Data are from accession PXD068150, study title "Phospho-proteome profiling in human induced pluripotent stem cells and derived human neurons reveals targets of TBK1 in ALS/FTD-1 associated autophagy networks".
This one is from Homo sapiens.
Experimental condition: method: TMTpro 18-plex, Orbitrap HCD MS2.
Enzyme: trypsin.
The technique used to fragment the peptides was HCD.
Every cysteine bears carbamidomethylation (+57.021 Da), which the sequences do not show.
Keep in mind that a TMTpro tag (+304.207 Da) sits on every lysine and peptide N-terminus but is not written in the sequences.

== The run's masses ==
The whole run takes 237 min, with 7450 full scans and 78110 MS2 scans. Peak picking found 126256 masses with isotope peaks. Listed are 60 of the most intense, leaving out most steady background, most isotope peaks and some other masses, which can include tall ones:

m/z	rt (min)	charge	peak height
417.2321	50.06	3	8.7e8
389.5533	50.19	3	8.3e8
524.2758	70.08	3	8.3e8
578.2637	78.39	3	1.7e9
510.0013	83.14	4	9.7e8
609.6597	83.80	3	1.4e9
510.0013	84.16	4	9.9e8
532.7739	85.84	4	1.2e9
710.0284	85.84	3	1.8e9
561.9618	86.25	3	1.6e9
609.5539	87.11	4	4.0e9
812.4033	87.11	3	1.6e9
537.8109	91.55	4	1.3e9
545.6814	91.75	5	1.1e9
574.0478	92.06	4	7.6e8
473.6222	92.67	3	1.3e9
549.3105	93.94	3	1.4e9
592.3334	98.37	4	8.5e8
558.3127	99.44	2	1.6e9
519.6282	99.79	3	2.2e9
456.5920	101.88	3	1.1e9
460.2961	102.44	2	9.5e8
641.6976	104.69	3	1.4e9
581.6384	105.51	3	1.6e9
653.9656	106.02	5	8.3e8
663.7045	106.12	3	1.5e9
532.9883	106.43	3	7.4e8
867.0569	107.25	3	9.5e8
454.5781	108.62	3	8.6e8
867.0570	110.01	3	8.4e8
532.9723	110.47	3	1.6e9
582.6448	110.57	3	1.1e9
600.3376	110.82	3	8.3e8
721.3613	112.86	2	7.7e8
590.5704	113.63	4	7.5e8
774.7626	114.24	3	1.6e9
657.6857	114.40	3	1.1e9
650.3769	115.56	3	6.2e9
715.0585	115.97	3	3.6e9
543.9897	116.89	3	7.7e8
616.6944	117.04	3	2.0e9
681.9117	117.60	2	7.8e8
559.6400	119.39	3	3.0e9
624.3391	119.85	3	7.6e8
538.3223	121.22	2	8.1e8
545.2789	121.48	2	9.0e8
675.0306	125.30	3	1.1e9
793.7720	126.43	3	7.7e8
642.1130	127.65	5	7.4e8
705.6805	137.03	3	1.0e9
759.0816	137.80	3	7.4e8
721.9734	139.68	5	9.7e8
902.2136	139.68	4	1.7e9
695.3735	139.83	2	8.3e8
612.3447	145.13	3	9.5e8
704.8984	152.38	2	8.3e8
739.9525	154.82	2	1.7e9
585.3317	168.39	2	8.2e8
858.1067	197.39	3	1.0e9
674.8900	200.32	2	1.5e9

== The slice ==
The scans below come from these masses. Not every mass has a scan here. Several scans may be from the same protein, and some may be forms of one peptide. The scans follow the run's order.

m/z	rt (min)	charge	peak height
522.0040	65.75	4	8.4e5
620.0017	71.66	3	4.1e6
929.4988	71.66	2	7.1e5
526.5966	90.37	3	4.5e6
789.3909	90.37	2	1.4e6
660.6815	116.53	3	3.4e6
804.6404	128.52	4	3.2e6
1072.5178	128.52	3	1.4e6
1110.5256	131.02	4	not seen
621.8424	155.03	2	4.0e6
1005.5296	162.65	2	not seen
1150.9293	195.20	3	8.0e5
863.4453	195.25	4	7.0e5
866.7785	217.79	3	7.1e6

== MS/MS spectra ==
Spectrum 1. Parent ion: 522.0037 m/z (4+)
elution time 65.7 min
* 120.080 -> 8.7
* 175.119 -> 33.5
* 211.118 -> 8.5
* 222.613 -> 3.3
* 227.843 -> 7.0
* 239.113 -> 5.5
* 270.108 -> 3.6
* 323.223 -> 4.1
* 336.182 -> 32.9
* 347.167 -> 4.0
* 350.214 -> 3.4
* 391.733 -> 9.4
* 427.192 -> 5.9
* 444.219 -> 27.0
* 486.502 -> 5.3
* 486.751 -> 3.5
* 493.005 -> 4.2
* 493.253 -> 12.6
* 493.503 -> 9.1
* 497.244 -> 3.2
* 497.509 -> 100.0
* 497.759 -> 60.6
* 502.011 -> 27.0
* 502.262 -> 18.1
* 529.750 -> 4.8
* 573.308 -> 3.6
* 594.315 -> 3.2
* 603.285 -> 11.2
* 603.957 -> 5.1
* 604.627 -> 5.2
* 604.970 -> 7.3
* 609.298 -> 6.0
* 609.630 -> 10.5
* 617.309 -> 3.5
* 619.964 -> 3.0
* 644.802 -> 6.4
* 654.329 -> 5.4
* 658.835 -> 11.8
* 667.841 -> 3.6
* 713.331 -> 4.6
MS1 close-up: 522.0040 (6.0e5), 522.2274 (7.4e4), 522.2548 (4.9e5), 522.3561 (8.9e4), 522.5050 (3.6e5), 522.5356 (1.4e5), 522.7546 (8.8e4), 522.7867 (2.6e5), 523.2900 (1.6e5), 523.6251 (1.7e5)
Marked peaks: y1 at 175.12 | y3 at 347.17 | y4 at 444.22 | y4(2+) at 222.61 | y6(2+) at 336.18 | y10(2+) at 529.75 | y11(2+) at 603.29 | b3(2+) at 350.21 | y4-17 at 427.19 | y6-17 at 654.33 | y12-98(2+) at 644.80 | y13-98(2+) at 713.33 | b4-98(2+) at 391.73 | b8-98(2+) at 594.32 | b9-98(2+) at 658.84 | p-98(4+) at 497.51 | int TH-28 at 211.12 | int TH at 239.11 | int PGD at 270.11 | imm(F) at 120.08 | p-98(4+) M+1 at 497.76
Candidates, best first:
#1 RTHT[Phospho]FNSGEARPGDR, 0.95
Protein: Semaphorin-6B (SEMA6B, Q9H3T3)

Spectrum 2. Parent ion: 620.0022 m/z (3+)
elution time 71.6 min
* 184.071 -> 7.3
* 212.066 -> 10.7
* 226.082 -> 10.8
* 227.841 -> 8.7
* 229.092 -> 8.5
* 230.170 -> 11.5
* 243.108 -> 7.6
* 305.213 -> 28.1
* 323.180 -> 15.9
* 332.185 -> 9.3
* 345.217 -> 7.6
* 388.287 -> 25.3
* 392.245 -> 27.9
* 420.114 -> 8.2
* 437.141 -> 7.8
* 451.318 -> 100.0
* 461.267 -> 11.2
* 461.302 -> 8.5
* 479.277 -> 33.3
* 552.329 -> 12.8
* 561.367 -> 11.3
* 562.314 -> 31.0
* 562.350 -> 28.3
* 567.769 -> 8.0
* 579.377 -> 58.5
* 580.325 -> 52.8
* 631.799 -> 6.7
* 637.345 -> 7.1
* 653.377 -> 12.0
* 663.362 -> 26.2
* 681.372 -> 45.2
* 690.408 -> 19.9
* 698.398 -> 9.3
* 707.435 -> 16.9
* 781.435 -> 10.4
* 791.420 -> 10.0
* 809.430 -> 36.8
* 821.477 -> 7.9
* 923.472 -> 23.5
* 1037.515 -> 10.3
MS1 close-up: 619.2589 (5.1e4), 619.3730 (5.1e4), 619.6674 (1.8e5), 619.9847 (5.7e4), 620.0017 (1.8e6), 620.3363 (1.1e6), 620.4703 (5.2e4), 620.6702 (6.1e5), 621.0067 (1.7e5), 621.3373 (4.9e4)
Marked peaks: y1 at 451.32 | y2 at 579.38 | y3 at 707.44 | y4 at 821.48 | b1 at 392.25 | b2 at 479.28 | b3 at 580.33 | b4 at 681.37 | b5 at 809.43 | b6 at 923.47 | b7 at 1037.52 | y2-18 at 561.37 | y2-17 at 562.35 | y3-17 at 690.41 | b2-18 at 461.27 | b3-18 at 562.31 | b4-18 at 663.36 | b5-18 at 791.42 | a3 at 552.33 | a4 at 653.38 | a5 at 781.44 | int NN at 229.09 | int QN at 243.11 | cleaved tag at 305.21
Candidates, best first:
#1 SSTTQNNNQQK, 0.99
Protein: CCR4-NOT transcription complex subunit 2 (CNOT2, Q9NZN8)

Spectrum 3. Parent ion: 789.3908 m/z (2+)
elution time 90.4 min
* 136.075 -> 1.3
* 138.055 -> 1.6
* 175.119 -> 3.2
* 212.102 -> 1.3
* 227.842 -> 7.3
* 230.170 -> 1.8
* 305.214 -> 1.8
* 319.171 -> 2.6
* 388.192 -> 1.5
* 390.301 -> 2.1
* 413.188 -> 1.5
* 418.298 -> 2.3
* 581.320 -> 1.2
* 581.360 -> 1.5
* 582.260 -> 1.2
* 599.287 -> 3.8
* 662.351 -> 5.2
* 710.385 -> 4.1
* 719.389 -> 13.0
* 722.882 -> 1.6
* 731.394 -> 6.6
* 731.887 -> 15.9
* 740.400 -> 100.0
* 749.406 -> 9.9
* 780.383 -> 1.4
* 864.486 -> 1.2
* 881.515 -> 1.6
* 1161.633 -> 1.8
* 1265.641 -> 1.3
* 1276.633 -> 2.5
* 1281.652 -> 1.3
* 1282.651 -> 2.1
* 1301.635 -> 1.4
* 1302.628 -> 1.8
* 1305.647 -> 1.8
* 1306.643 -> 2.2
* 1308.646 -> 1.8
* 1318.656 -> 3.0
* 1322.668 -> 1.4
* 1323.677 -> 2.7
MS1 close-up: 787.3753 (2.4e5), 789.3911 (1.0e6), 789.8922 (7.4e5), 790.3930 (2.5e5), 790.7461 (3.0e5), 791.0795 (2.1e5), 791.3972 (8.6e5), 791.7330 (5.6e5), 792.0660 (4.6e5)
Marked peaks: y1 at 175.12 | y3 at 319.17 | b1 at 418.30 | b2 at 581.36 | b5 at 881.52 | y4-98 at 388.19 | y6-98 at 599.29 | b5-17 at 864.49 | b8-98 at 1161.63 | b8-98(2+) at 581.32 | a1 at 390.30 | p-98(2+) at 740.40 | p-18(2+) at 780.38 | int PN at 212.10 | imm(Y) at 136.08 | cleaved tag at 305.21
Candidates, best first:
#1 LYSGRPNS[Phospho]GSR, 0.99
Protein: Smoothelin (SMTN, P53814)

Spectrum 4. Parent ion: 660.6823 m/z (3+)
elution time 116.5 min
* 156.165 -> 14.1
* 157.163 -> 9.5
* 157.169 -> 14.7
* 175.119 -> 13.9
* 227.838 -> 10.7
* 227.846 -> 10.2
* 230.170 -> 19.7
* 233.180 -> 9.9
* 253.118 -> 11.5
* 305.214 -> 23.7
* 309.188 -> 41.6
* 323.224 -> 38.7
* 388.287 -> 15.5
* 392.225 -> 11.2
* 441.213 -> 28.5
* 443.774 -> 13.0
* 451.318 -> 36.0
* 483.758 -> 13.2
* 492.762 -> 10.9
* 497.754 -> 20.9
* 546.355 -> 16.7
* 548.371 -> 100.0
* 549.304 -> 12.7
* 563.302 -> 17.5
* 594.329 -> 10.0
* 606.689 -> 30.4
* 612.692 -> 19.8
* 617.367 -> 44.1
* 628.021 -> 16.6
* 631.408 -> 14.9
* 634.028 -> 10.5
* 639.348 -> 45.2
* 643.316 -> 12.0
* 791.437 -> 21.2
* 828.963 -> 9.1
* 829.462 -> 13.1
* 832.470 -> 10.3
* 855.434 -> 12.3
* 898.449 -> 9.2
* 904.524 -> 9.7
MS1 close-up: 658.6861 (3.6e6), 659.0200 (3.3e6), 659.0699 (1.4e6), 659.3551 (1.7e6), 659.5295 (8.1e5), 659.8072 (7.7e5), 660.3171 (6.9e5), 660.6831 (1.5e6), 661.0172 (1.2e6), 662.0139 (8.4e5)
Marked peaks: y1 at 451.32 | y2 at 548.37 | y4 at 855.43 | b7(2+) at 563.30 | b8(2+) at 643.32 | y3-64 at 631.41 | y4-64 at 791.44 | y5-64 at 904.52 | b3-98 at 617.37 | b3-98(2+) at 309.19 | b5-18(2+) at 441.21 | b6-18(2+) at 497.75 | b8-98(2+) at 594.33 | p-98(3+) at 628.02 | p-64(3+) at 639.35 | cleaved tag at 305.21
Candidates, best first:
#1 RSS[Phospho]PSIICM[Oxidation]PK, 0.90
#2 RS[Phospho]SPSIICM[Oxidation]PK, 0.05
Too few site-determining ions to place the modification firmly.
Protein: CCR4-NOT transcription complex subunit 2 (CNOT2, Q9NZN8)

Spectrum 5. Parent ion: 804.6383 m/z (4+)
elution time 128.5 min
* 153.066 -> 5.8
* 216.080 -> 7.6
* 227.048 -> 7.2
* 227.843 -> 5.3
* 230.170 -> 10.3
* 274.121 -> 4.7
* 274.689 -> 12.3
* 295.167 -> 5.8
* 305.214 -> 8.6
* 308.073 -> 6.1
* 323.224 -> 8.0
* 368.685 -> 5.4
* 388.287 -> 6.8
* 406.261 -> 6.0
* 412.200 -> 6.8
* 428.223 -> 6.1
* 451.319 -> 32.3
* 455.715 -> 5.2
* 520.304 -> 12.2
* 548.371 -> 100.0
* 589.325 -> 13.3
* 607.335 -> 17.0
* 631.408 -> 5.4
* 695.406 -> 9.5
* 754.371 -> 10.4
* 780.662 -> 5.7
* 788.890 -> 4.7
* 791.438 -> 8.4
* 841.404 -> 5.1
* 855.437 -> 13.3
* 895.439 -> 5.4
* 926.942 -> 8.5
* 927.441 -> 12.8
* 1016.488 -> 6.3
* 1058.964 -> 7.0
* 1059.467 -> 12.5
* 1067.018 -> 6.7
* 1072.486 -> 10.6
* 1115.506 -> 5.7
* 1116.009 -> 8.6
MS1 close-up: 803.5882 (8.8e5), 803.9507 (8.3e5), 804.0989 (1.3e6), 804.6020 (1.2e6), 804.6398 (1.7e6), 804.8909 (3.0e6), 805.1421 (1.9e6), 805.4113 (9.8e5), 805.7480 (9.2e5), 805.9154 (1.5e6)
Marked peaks: y1 at 451.32 | y2 at 548.37 | y2(2+) at 274.69 | y3 at 695.41 | y4 at 855.44 | y4(2+) at 428.22 | y12(2+) at 895.44 | b1 at 406.26 | b2 at 520.30 | b3 at 607.34 | b4 at 754.37 | b5 at 841.40 | b8 at 1072.49 | y3-64 at 631.41 | y4-64 at 791.44 | b3-18 at 589.33 | b16-98(2+) at 926.94 | b18-18(2+) at 1058.96 | b18-17(2+) at 1059.47 | b19-18(2+) at 1115.51 | b19-17(2+) at 1116.01 | int IC at 274.12 | int CM[Oxidation] at 308.07 | cleaved tag at 305.21 | b16-98(2+) M+1 at 927.44
Candidates, best first:
#1 TNSM[Oxidation]SSSGLGSPNRSS[Phospho]PSIICM[Oxidation]PK, 0.45
#2 TNSM[Oxidation]SSSGLGS[Phospho]PNRSSPSIICM[Oxidation]PK, 0.30
#3 TNSM[Oxidation]SSSGLGSPNRS[Phospho]SPSIICM[Oxidation]PK, 0.10
Too few site-determining ions to place the modification firmly.
Protein: CCR4-NOT transcription complex subunit 2 (CNOT2, Q9NZN8)

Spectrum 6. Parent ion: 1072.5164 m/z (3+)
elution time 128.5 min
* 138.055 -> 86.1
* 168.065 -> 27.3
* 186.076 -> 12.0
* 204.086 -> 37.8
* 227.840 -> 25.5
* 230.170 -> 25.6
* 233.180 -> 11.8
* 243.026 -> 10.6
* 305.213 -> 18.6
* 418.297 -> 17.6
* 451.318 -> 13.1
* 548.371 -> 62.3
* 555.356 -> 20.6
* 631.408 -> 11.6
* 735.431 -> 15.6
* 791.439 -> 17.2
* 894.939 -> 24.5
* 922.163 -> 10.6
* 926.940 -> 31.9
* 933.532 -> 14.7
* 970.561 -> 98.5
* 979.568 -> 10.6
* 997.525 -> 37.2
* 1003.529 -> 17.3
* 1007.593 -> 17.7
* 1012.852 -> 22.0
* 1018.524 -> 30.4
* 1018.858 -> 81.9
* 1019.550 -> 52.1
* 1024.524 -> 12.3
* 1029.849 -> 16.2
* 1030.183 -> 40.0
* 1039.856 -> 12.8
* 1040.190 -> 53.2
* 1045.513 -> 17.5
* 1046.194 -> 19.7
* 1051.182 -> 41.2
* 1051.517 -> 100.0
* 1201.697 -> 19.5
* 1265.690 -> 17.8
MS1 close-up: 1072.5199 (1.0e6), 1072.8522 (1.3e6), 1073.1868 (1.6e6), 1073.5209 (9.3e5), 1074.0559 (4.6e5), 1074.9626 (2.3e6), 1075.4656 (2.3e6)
Marked peaks: y1 at 451.32 | y2 at 548.37 | y8 at 1265.69 | y3-64 at 631.41 | y4-64 at 791.44 | y8-64 at 1201.70 | b16-98(2+) at 926.94 | p-98(3+) at 1039.86 | p-64(3+) at 1051.18 | cleaved tag at 305.21 | p-64(3+) M+1 at 1051.52
Candidates, best first:
#1 TNSM[Oxidation]S[Phospho]SSGLGSPNRSSPSIICM[Oxidation]PK, 0.15
#2 TNS[Phospho]M[Oxidation]SSSGLGSPNRSSPSIICM[Oxidation]PK, 0.10
#3 T[Phospho]NSM[Oxidation]SSSGLGSPNRSSPSIICM[Oxidation]PK, 0.10
#4 TNSM[Oxidation]SS[Phospho]SGLGSPNRSSPSIICM[Oxidation]PK, 0.10
Too few site-determining ions to place the modification firmly.
Protein: CCR4-NOT transcription complex subunit 2 (CNOT2, Q9NZN8), if the peptide is right

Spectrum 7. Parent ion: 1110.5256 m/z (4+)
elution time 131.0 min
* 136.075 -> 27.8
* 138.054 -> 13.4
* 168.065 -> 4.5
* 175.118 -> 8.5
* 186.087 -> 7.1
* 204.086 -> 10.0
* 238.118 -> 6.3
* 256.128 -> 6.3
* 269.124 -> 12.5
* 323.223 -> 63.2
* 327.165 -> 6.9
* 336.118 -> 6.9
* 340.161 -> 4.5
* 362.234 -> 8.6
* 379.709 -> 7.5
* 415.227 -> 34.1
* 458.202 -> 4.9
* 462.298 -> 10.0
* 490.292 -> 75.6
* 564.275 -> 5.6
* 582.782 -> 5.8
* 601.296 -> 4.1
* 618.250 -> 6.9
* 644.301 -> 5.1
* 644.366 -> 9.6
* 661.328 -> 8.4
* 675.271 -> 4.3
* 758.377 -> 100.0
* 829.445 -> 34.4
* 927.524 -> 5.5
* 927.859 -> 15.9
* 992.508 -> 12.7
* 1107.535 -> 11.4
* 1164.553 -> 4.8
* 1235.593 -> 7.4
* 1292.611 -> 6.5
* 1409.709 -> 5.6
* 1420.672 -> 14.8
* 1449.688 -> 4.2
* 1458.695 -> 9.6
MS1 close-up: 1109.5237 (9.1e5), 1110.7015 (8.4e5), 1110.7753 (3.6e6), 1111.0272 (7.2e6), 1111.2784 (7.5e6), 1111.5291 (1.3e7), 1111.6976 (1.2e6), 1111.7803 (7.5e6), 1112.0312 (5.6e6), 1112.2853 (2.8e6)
Marked peaks: y1 at 175.12 | y5(2+) at 238.12 | b3 at 644.37 | b6 at 992.51 | y5-17 at 458.20 | imm(Y) at 136.08
Candidates, best first:
#1 THTFNSGEARPGDRHRGCHARPGTDLAHLLPY[Phospho]GGADR selected as M+2, 0.25
#2 THTFNSGEARPGDRHRGCHARPGT[Phospho]DLAHLLPYGGADR selected as M+2, 0.25
Too few site-determining ions to place the modification firmly.
Protein: Semaphorin-6B (SEMA6B, Q9H3T3), if the peptide is right

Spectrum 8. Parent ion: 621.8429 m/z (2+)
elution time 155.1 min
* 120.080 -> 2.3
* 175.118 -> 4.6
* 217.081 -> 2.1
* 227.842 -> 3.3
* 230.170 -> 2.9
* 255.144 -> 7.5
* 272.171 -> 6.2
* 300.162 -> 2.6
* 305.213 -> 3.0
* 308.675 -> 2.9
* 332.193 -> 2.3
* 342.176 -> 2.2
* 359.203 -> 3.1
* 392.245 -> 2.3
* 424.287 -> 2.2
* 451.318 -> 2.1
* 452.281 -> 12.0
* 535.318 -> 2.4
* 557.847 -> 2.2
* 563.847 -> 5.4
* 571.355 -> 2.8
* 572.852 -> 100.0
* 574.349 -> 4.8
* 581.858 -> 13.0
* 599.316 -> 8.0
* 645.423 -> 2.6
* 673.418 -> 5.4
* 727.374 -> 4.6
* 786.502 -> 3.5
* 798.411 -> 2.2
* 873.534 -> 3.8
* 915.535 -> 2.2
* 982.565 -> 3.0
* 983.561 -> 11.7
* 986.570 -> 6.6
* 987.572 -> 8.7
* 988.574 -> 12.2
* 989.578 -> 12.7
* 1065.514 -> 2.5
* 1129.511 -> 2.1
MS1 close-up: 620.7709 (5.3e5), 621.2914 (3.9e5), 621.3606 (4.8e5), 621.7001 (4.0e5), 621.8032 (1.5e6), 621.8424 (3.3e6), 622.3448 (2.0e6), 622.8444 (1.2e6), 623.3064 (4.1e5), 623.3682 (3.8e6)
Marked peaks: y1 at 175.12 | y2 at 272.17 | y3 at 359.20 | y5 at 571.36 | b1 at 392.25 | y2-17 at 255.14 | y3-17 at 342.18 | b3-98 at 574.35 | b4-98 at 673.42 | b5-98 at 786.50 | b6-98 at 873.53 | p-98(2+) at 572.85 | cleaved tag at 305.21
Candidates, best first:
#1 SLS[Phospho]VLSPR, 0.95
Protein: Smoothelin (SMTN, P53814)

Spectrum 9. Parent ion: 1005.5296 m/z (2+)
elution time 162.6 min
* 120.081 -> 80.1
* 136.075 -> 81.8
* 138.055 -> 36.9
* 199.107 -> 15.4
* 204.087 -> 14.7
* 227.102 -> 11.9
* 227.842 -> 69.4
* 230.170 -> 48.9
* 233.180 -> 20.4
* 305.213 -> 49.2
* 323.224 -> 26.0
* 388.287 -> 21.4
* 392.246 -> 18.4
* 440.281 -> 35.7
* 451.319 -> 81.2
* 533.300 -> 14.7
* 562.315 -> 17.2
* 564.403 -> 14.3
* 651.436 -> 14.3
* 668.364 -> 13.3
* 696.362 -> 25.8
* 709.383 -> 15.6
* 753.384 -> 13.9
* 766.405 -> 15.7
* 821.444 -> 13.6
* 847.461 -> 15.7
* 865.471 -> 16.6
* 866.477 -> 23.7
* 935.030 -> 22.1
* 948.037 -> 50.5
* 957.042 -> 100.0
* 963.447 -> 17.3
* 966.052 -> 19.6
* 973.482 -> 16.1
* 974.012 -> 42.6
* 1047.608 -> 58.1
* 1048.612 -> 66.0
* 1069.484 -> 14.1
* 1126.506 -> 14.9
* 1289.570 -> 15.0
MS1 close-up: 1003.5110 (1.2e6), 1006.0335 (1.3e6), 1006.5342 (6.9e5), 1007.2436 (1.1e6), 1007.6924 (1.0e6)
Marked peaks: y1 at 451.32 | y2 at 564.40 | y3 at 651.44 | y7 at 1047.61 | b1 at 392.25 | b6 at 963.45 | b3-98 at 562.32 | b4-98 at 709.38 | b5-98 at 766.41 | b6-98 at 865.47 | imm(F) at 120.08 | cleaved tag at 305.21 | y7 M+1 at 1048.61
Candidates, best first:
#1 STS[Phospho]FGVPNANSIK, 0.75
#2 ST[Phospho]SFGVPNANSIK, 0.25
Too few site-determining ions to place the modification firmly.
Protein: Smoothelin (SMTN, P53814)

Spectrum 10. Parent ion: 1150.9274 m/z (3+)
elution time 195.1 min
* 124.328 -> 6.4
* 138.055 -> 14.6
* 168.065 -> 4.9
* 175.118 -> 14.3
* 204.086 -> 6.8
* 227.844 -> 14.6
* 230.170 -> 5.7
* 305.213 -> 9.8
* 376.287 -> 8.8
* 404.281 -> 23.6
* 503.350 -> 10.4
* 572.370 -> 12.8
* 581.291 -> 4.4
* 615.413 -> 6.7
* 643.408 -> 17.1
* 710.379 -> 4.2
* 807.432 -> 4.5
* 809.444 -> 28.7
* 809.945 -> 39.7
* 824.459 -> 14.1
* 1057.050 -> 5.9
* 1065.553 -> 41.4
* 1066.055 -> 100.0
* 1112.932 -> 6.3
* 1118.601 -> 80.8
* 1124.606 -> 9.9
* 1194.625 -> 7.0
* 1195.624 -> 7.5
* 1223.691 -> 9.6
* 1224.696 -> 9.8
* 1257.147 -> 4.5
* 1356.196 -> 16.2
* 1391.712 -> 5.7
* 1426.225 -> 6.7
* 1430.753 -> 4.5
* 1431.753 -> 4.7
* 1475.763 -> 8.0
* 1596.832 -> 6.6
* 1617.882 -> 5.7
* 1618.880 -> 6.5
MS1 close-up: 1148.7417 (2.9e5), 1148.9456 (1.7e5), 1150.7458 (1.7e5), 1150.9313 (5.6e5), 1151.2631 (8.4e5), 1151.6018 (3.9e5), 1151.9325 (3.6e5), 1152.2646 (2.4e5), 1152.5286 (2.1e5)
Marked peaks: y1 at 175.12 | y8 at 824.46 | y11 at 1194.63 | y15 at 1617.88 | y15(2+) at 809.44 | y21(2+) at 1065.55 | b1 at 404.28 | b2 at 503.35 | y7-17 at 710.38 | y8-17 at 807.43 | y13-17 at 1430.75 | y21-17(2+) at 1057.05 | b3-98 at 572.37 | b4-98 at 643.41 | b10-98 at 1223.69 | a1 at 376.29 | int PTGPLD at 581.29 | cleaved tag at 305.21 | y15(2+) M+1 at 809.95 | y21(2+) M+1 at 1066.06 | y11 M+1 at 1195.62 | b10-98 M+1 at 1224.70 | y13-17 M+1 at 1431.75 | y15 M+1 at 1618.88
Candidates, best first:
#1 VVS[Phospho]APTGPLDPASAADGLPRPWSPPPTGSLR, 0.90
Protein: Semaphorin-6B (SEMA6B, Q9H3T3)

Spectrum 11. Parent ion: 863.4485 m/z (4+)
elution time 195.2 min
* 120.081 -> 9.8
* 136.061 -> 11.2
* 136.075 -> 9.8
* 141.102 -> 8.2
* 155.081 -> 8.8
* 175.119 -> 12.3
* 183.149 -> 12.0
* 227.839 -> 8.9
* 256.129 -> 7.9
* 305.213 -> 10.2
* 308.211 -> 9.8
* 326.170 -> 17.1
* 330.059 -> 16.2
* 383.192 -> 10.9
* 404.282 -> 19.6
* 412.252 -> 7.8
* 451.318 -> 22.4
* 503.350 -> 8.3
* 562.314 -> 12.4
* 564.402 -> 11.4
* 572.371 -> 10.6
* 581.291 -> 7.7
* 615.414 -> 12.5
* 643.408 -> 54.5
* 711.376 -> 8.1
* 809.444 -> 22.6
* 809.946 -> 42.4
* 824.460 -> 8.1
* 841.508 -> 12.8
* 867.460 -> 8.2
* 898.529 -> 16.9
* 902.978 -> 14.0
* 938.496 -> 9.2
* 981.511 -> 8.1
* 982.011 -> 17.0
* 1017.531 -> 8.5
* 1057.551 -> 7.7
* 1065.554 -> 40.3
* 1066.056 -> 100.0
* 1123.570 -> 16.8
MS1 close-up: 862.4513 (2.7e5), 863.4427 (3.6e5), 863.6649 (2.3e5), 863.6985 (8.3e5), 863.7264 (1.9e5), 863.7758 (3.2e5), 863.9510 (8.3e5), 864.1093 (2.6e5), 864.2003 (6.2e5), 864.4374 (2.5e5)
Same neutral mass as scan 10, in a different charge state and at about the same time. Shared peaks include that scan's b1, b2, y1, y8, y15(2+) and y21(2+).
Marked peaks: y1 at 175.12 | y8 at 824.46 | y15(2+) at 809.44 | y19(2+) at 981.51 | y21(2+) at 1065.55 | b1 at 404.28 | b2 at 503.35 | b3-98 at 572.37 | b4-98 at 643.41 | b6-98 at 841.51 | b7-98 at 898.53 | int PTG at 256.13 | int PLD at 326.17 | int GPLD at 383.19 | int PTGPLD at 581.29 | cleaved tag at 305.21 | y15(2+) M+1 at 809.95 | y19(2+) M+1 at 982.01 | y21(2+) M+1 at 1066.06
Candidates, best first:
#1 VVS[Phospho]APTGPLDPASAADGLPRPWSPPPTGSLR, 0.90
Protein: Semaphorin-6B (SEMA6B, Q9H3T3)

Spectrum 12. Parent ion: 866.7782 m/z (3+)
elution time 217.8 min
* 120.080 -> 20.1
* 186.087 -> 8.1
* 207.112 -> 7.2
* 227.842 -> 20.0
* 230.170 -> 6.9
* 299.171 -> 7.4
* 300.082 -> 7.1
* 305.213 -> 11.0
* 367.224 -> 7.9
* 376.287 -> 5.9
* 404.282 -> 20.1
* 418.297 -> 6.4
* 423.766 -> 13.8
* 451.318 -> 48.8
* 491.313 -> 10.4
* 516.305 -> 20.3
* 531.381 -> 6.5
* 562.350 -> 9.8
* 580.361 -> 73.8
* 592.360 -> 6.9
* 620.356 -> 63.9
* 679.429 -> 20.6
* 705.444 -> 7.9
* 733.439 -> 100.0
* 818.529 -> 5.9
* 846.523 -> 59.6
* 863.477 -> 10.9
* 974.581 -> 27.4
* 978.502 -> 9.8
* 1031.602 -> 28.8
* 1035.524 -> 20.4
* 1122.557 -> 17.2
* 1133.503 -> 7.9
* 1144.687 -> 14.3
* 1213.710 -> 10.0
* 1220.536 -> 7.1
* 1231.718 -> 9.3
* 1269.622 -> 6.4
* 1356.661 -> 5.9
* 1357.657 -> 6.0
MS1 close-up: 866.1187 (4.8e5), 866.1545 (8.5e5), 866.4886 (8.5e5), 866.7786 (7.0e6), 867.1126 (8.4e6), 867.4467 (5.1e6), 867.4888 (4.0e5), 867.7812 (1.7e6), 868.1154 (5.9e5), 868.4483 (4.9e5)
Marked peaks: y1 at 451.32 | y2 at 580.36 | y3 at 679.43 | y7 at 1133.50 | y8 at 1220.54 | b1 at 404.28 | b2 at 491.31 | b3 at 620.36 | b4 at 733.44 | b5 at 846.52 | b6 at 974.58 | b7 at 1031.60 | b8 at 1144.69 | b9 at 1231.72 | y2-18 at 562.35 | y5-98 at 863.48 | y6-98 at 978.50 | y7-98 at 1035.52 | y8-98 at 1122.56 | y9-98 at 1269.62 | y10-98 at 1356.66 | b9-18 at 1213.71 | a1 at 376.29 | a3 at 592.36 | a4 at 705.44 | a5 at 818.53 | int QG at 186.09 | int LQG at 299.17 | imm(F) at 120.08 | cleaved tag at 305.21 | y10-98 M+1 at 1357.66
Candidates, best first:
#1 VSELLQGLSFSGDS[Phospho]DVEK, 0.99
Protein: PiggyBac transposable element-derived protein 1 (PGBD1, Q96JS3)

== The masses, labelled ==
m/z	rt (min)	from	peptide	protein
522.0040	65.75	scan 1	RTHT[Phospho]FNSGEARPGDR	SEMA6B
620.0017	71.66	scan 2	SSTTQNNNQQK	CNOT2
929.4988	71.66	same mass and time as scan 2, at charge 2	SSTTQNNNQQK	CNOT2
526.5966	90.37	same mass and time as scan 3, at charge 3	LYSGRPNS[Phospho]GSR	SMTN
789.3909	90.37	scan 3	LYSGRPNS[Phospho]GSR	SMTN
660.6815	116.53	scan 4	RSS[Phospho]PSIICM[Oxidation]PK (site uncertain)	CNOT2
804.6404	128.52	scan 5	TNSM[Oxidation]SSSGLGSPNRSS[Phospho]PSIICM[Oxidation]PK (site uncertain)	CNOT2
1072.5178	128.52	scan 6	TNSM[Oxidation]S[Phospho]SSGLGSPNRSSPSIICM[Oxidation]PK (only a guess)	CNOT2, if the peptide is right
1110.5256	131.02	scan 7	THTFNSGEARPGDRHRGCHARPGTDLAHLLPY[Phospho]GGADR selected as M+2 (only a guess)	SEMA6B, if the peptide is right
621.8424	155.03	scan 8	SLS[Phospho]VLSPR	SMTN
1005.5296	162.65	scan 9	STS[Phospho]FGVPNANSIK (site uncertain)	SMTN
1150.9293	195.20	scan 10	VVS[Phospho]APTGPLDPASAADGLPRPWSPPPTGSLR	SEMA6B
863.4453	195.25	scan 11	VVS[Phospho]APTGPLDPASAADGLPRPWSPPPTGSLR	SEMA6B
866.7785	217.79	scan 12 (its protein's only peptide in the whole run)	VSELLQGLSFSGDS[Phospho]DVEK	PGBD1 (rests on one peptide)

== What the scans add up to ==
- Scans 1, 10 and 11: 2 peptides of Semaphorin-6B (SEMA6B, Q9H3T3). These scans cover residues 800-830 and 845-859 of its 888 residues. Scan 7 may belong here too.
- Scans 2, 4 and 5: 3 peptides of CCR4-NOT transcription complex subunit 2 (CNOT2, Q9NZN8). These scans cover residues 155-178 and 322-332 of its 540 residues. Scan 6 may belong here too.
- Scans 3, 8 and 9: 3 peptides of Smoothelin (SMTN, P53814). These scans cover residues 132-142, 299-306 and 790-802 of its 917 residues.